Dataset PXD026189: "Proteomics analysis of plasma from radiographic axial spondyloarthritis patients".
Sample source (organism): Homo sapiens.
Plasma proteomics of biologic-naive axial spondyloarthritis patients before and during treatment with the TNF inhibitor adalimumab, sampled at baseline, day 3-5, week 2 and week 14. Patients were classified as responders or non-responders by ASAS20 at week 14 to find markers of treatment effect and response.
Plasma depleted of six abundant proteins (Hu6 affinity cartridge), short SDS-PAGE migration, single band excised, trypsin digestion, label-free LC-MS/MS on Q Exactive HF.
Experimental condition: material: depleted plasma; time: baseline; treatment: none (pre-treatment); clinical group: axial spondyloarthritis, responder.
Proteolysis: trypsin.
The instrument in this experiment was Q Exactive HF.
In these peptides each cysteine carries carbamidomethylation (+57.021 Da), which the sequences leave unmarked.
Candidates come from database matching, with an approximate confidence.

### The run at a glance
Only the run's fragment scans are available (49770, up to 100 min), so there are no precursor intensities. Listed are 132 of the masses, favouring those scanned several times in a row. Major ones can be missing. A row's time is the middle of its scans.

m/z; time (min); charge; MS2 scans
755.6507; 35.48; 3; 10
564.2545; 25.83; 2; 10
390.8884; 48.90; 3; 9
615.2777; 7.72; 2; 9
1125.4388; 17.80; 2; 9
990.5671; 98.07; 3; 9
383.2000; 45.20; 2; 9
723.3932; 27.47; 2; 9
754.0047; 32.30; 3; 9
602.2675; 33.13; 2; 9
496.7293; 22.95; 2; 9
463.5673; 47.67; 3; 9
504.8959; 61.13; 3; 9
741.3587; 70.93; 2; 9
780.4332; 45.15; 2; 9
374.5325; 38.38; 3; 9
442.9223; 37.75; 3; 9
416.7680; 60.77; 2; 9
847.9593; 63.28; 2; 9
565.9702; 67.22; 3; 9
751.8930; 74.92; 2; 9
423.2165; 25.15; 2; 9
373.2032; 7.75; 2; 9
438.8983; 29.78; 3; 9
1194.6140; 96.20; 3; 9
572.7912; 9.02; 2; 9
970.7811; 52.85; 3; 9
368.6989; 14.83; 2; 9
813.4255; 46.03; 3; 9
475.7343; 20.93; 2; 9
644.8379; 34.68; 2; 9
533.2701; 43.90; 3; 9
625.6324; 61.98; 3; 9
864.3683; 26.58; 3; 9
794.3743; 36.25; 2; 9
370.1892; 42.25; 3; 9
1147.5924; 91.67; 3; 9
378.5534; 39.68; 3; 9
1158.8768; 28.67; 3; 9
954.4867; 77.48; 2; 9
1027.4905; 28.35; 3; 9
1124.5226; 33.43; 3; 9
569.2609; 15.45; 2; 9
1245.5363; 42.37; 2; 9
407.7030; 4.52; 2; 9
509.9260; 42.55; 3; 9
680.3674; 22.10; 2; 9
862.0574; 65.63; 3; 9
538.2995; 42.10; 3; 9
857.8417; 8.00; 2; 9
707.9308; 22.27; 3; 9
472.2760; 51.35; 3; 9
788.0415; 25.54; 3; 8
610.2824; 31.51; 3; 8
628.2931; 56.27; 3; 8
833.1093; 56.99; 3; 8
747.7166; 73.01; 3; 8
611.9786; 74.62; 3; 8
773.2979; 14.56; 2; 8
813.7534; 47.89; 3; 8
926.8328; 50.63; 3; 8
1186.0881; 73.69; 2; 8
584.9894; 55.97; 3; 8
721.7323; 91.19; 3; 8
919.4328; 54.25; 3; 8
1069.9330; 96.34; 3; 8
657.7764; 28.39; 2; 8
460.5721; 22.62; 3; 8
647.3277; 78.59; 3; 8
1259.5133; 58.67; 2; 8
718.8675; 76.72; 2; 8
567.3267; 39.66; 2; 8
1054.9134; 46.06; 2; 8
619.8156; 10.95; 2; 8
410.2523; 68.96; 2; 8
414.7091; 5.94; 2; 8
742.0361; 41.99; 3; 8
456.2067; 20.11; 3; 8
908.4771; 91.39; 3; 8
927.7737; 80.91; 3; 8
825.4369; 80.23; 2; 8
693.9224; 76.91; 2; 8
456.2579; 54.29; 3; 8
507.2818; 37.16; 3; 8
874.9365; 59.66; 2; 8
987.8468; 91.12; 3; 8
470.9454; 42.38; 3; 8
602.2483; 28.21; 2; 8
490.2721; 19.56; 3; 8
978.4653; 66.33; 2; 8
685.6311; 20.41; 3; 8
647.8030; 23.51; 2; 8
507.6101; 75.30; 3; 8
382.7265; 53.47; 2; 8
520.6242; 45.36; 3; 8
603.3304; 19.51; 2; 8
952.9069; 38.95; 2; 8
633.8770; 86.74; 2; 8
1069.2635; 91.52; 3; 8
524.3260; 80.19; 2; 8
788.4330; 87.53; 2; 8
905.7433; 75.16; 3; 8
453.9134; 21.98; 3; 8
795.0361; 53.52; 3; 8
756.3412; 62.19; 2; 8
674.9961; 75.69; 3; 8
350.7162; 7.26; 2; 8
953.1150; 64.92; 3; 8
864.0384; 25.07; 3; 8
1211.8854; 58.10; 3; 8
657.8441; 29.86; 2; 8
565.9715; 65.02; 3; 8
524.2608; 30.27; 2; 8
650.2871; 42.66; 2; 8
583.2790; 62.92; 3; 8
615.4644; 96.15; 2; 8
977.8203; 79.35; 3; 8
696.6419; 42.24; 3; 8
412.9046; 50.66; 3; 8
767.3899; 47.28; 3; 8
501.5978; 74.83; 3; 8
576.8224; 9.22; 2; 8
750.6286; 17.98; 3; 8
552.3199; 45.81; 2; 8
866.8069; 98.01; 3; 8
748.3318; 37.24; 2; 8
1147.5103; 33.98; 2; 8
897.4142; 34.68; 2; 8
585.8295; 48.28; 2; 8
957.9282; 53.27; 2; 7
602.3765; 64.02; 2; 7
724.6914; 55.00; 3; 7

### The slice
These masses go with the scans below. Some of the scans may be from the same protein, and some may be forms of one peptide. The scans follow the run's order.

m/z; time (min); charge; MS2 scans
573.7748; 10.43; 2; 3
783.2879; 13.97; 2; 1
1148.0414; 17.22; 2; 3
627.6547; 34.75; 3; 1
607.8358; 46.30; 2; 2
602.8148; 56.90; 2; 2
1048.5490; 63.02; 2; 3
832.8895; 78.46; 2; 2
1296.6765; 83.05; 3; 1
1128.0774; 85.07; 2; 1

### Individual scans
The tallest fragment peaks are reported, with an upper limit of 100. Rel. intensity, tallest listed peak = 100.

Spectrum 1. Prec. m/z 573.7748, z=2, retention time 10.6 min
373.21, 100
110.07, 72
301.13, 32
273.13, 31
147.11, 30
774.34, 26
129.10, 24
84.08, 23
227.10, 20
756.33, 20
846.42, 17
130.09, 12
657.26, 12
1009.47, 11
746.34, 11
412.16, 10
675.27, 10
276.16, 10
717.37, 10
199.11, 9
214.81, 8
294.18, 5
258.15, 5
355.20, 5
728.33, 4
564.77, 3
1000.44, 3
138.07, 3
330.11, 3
Assigned peaks:
mz,ion
147.11,y1
276.16,y2
373.21,y3
717.37,y7
846.42,y8
1009.47,y9
301.13,b2
675.27,b6
774.34,b7
1000.44,b9
129.10,y1-18
130.09,y1-17
258.15,y2-18
355.20,y3-18
412.16,b3-18
657.26,b6-18
756.33,b7-18
273.13,a2
564.77,p-18^2+
199.11,int. PE-28
227.10,int. PE
84.08,immonium K-17
110.07,immonium H
Best hit: HYEGSTVPEK
P(correct): 99%
Protein: Haptoglobin (HP, P00738)

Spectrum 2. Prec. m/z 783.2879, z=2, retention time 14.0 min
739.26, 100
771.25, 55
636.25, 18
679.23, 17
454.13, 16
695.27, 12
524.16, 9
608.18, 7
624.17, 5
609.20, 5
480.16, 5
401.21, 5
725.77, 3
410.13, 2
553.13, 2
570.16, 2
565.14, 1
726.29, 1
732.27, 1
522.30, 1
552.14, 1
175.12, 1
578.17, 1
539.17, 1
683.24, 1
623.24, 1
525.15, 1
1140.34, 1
Assigned peaks: none
Best hit: unidentified

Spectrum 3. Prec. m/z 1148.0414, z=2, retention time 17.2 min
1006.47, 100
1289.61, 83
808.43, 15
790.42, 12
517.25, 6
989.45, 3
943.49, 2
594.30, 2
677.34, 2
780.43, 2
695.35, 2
Assigned peaks: none
Best hit: unidentified

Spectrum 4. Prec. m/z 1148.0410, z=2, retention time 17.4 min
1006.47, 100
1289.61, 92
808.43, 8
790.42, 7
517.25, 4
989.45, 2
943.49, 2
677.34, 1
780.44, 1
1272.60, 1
Assigned peaks: none
Best hit: none found

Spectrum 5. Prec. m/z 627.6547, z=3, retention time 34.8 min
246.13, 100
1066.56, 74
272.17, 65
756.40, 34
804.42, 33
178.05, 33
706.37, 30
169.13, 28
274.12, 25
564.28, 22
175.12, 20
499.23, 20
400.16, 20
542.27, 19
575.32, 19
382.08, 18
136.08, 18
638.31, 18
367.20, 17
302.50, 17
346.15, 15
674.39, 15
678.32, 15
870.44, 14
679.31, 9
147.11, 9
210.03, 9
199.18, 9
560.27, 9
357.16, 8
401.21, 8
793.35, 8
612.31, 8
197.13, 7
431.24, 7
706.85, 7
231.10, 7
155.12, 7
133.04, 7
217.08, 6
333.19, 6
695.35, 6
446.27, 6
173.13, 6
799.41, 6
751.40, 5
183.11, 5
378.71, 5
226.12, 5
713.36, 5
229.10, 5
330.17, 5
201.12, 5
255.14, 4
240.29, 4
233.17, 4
Assigned peaks:
mz,ion
431.24,y3
560.27,y4
756.40,y6
378.71,y6^2+
870.44,y7
1066.56,y9
706.37,y12^2+
804.42,y14^2+
274.12,b2
542.27,y4-18
133.04,a1
246.13,a2
346.15,int. CGK
357.16,int. PVC
Best hit: CLPVCGKPVNPVEQRQ
P(correct): 90%
Protein: Complement C1r subcomponent (C1R, P00736)

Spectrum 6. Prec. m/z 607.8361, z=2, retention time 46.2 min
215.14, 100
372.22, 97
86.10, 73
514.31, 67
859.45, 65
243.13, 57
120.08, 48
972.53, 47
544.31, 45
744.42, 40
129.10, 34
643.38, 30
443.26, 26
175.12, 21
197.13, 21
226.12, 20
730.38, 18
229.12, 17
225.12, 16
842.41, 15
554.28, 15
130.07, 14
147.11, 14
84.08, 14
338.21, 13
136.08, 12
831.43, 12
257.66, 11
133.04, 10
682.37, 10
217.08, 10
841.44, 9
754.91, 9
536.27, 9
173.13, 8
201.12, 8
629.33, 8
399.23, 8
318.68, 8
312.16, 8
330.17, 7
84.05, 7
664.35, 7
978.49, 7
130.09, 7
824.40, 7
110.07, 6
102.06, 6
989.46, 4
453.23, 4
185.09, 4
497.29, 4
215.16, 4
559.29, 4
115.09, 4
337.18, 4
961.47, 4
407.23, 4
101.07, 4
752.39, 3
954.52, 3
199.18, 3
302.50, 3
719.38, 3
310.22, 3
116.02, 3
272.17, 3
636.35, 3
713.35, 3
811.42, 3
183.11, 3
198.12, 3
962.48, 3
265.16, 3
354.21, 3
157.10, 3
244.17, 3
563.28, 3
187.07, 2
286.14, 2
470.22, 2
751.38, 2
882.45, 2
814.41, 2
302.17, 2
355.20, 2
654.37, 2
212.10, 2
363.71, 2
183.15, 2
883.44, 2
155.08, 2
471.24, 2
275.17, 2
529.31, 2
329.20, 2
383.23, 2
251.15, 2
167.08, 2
Assigned peaks:
mz,ion
147.11,y1
275.17,y2
372.22,y3
443.26,y4
544.31,y5
643.38,y6
744.42,y7
859.45,y8
972.53,y9
243.13,b2
471.24,b4
129.10,y1-18
130.09,y1-17
354.21,y3-18
355.20,y3-17
363.71,y7-18^2+
841.44,y8-18
954.52,y9-18
225.12,b2-18
338.21,b3-18
453.23,b4-18
554.28,b5-18
102.06,a1
215.14,a2
173.13,int. TV-28
183.11,int. TV-18
198.12,int. PQ-28
201.12,int. TV
217.08,int. DT
226.12,int. PQ
229.12,int. LD
302.17,int. TVT
312.16,int. LDT-18
330.17,int. LDT
84.05,immonium E-18
84.08,immonium K-17
86.10,immonium L/I
101.07,immonium Q
Best hit: ELLDTVTAPQK
P(correct): 99%
Protein: Pigment epithelium-derived factor (SERPINF1, P36955)

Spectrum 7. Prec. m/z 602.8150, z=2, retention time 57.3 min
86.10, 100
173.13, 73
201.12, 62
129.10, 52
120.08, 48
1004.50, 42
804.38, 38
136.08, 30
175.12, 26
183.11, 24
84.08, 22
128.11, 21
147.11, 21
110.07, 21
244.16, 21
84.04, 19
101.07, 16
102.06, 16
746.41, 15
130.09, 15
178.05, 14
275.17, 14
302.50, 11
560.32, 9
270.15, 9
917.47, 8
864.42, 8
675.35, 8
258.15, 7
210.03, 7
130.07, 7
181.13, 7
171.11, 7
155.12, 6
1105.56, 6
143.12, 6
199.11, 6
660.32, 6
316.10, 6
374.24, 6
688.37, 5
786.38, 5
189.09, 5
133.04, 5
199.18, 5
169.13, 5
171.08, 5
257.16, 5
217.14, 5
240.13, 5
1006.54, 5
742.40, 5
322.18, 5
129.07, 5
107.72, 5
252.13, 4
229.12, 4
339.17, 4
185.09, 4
Assigned peaks:
mz,ion
147.11,y1
275.17,y2
374.24,y3
560.32,y4
675.35,y5
804.38,y6
917.47,y7
1004.50,y8
1105.56,y9
201.12,b2
129.10,y1-18
130.09,y1-17
257.16,y2-18
258.15,y2-17
786.38,y6-18
183.11,b2-18
270.15,b3-18
173.13,a2
171.08,int. TS-18
189.09,int. TS
84.04,immonium Q-17
84.08,immonium K-17
86.10,immonium L/I
101.07,immonium Q
Best hit: VTSIQ[+0.9840]DWVQK
P(correct): 99%
Protein: Haptoglobin (HP, P00738)

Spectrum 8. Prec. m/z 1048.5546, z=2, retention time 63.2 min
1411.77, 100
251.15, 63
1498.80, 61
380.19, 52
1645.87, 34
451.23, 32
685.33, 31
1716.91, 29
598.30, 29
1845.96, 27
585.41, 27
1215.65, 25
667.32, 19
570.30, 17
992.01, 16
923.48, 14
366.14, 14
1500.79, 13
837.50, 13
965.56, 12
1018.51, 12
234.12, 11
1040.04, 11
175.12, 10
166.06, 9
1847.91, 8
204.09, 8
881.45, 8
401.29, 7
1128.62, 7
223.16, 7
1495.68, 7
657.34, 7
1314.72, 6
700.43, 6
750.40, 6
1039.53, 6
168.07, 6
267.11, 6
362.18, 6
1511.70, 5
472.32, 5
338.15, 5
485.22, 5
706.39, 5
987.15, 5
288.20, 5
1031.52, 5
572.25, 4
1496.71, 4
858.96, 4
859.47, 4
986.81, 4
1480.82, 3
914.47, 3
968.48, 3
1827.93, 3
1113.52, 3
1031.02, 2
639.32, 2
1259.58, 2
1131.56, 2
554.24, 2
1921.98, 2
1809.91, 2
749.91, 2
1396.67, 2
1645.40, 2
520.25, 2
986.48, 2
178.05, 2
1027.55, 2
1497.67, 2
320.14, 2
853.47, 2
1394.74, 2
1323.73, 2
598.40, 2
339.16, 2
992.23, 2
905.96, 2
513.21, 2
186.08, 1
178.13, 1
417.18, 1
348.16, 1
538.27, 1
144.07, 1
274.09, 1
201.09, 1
Assigned peaks:
mz,ion
175.12,y1
288.20,y2
401.29,y3
472.32,y4
585.41,y5
700.43,y6
837.50,y7
965.56,y8
1128.62,y9
1215.65,y10
1314.72,y11
1411.77,y12
706.39,y12^2+
1498.80,y13
749.91,y13^2+
1645.87,y14
1716.91,y15
858.96,y15^2+
1845.96,y16
923.48,y16^2+
992.01,y17^2+
251.15,b2
380.19,b3
451.23,b4
598.30,b5
685.33,b6
881.45,b8
968.48,b9
1396.67,b12
1511.70,b13
1921.98,b17
1394.74,y12-17
1827.93,y16-18
914.47,y16-18^2+
362.18,b3-18
667.32,b6-18
223.16,a2
570.30,a5
657.34,a6
1039.53,p-18^2+
1040.04,p-17^2+
201.09,int. EA
267.11,int. HE
320.14,int. HEA-18
338.15,int. HEA
485.22,int. HEAF
Best hit: LHEAFSPVSYQHDLALLR
P(correct): 99%
Protein: Coagulation factor XII (F12, P00748)

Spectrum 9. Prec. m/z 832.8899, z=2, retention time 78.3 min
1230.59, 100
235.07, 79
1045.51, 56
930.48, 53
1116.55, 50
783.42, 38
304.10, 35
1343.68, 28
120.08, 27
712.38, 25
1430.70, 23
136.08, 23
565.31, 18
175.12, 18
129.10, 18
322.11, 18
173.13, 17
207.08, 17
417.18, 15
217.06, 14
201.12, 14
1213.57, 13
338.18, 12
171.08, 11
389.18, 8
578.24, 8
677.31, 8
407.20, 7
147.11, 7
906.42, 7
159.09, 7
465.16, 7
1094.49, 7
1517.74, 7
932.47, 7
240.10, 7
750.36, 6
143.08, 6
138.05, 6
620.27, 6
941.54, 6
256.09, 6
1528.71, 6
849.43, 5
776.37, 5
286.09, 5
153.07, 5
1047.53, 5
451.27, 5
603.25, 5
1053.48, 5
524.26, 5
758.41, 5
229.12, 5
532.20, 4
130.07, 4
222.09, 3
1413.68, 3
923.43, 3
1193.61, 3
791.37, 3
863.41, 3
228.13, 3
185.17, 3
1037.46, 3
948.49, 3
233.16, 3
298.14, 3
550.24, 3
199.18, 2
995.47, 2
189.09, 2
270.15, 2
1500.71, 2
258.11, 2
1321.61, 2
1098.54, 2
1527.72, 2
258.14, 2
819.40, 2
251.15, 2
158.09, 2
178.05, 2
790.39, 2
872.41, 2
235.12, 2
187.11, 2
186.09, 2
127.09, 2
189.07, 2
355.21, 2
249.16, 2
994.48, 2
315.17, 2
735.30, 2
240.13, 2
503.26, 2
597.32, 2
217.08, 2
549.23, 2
Assigned peaks:
mz,ion
175.12,y1
338.18,y2
451.27,y3
565.31,y4
712.38,y5
783.42,y6
930.48,y7
1045.51,y8
1116.55,y9
1230.59,y10
1343.68,y11
1430.70,y12
1517.74,y13
235.07,b2
322.11,b3
549.23,b5
620.27,b6
735.30,b7
158.09,y1-17
1098.54,y9-18
1213.57,y10-17
1413.68,y12-17
1500.71,y13-17
171.08,b2-64
217.06,b2-18
258.11,b3-64
304.10,b3-18
417.18,b4-18
532.20,b5-17
603.25,b6-17
207.08,a2
173.13,int. SI-28
186.09,int. NA
201.12,int. SI
228.13,int. IN
315.17,int. SIN
120.08,immonium F
136.08,immonium Y
Best hit: M[+15.9949]SSINADFAFNLYR
P(correct): 99%
Protein: Thyroxine-binding globulin (SERPINA7, P05543)

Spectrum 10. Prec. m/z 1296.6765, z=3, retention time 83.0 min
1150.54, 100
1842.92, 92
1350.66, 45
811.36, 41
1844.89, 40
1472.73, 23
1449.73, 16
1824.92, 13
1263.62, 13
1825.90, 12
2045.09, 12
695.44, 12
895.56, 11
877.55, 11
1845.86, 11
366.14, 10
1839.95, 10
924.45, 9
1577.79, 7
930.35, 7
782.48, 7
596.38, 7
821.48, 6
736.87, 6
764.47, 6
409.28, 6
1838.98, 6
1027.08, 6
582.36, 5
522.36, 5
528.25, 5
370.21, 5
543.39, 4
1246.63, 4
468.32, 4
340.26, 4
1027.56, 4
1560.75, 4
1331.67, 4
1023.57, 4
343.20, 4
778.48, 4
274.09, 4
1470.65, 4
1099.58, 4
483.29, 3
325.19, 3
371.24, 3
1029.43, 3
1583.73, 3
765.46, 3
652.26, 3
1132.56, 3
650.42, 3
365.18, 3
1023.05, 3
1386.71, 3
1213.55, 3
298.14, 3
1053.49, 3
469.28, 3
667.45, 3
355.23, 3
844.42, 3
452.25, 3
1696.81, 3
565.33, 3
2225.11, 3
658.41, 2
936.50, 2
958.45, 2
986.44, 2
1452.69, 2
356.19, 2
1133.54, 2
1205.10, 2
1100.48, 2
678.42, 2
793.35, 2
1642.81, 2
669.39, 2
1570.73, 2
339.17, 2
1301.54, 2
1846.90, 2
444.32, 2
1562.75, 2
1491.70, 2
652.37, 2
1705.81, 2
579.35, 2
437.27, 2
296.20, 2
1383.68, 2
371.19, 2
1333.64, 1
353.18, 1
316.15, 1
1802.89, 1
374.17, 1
Assigned peaks:
mz,ion
658.41,y5
821.48,y6
1452.69,y25^2+
371.24,b3
782.48,b7
895.56,b8
1350.66,y24-18^2+
652.37,b6-17
764.47,b7-18
765.46,b7-17
877.55,b8-18
483.29,b9-17^2+
1839.95,b17-18
Best hit: RLTLQGIISWGSGCGDRNKPGVYTDVAYYLAWIR picked at isotope +2
P(correct): 60%
Competing matches: something unlisted (40%)
Protein: Coagulation factor XII (F12, P00748), if the peptide is right

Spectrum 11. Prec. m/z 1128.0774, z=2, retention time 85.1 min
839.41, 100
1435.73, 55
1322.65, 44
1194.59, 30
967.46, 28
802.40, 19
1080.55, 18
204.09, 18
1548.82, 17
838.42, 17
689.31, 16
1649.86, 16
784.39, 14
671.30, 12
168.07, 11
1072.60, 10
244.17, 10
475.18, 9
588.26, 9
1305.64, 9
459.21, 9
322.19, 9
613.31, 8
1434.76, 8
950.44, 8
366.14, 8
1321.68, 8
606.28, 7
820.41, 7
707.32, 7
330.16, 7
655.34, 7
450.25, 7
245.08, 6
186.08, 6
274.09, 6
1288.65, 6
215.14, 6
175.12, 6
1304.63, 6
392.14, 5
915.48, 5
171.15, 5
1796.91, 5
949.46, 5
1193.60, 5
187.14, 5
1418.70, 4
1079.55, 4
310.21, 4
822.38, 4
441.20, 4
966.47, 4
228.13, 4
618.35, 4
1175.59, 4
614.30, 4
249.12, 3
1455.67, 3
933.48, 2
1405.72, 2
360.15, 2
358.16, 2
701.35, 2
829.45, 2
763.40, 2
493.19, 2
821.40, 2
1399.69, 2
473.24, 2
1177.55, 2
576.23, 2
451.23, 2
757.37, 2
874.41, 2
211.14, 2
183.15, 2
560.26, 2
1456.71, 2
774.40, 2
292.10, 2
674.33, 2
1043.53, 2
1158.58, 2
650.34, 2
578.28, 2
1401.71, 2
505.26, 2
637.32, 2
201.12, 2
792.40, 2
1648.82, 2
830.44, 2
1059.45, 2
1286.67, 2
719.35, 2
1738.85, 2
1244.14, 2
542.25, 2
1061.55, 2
Assigned peaks:
mz,ion
175.12,y1
322.19,y2
450.25,y3
613.31,y4
839.41,y6
967.46,y7
1080.55,y8
1194.59,y9
1322.65,y10
1435.73,y11
1548.82,y12
1649.86,y13
215.14,b2
330.16,b3
459.21,b4
606.28,b5
707.32,b6
820.41,b7
1061.55,b9
1175.59,b10
822.38,y6-17
950.44,y7-17
1177.55,y9-17
1418.70,y11-17
441.20,b4-18
588.26,b5-18
689.31,b6-18
802.40,b7-18
915.48,b8-18
187.14,a2
578.28,a5
228.13,int. NL
245.08,int. DE
249.12,int. FT
358.16,int. LDE
392.14,int. DEF
493.19,int. DEFT
Best hit: TLDEFTIIQNLQPQ[+0.9840]YQFR
P(correct): 90%
Competing matches: TLDEFTIIQNLQPQYQ[+0.9840]FR (5%)
Localization is not certain.
Protein: Complement C1r subcomponent (C1R, P00736)

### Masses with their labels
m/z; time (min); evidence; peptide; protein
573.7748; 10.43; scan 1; HYEGSTVPEK; HP
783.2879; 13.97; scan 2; unknown; -
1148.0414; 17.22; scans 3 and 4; unknown; -
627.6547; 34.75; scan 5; CLPVCGKPVNPVEQRQ; C1R
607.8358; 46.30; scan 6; ELLDTVTAPQK; SERPINF1
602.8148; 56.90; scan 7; VTSIQ[+0.9840]DWVQK; HP
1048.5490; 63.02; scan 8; LHEAFSPVSYQHDLALLR; F12
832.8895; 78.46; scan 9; M[+15.9949]SSINADFAFNLYR; SERPINA7
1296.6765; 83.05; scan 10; RLTLQGIISWGSGCGDRNKPGVYTDVAYYLAWIR picked at isotope +2 (uncertain); F12, if the peptide is right
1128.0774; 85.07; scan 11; TLDEFTIIQNLQPQ[+0.9840]YQFR (site uncertain); C1R

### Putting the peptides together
- Scans 1 and 7: 2 peptides of Haptoglobin (HP, P00738). These scans cover residues 312-321 and 392-401 of its 406 residues.
- Scans 5 and 11: 2 peptides of Complement C1r subcomponent (C1R, P00736). These scans cover residues 314-331 and 447-462 of its 705 residues.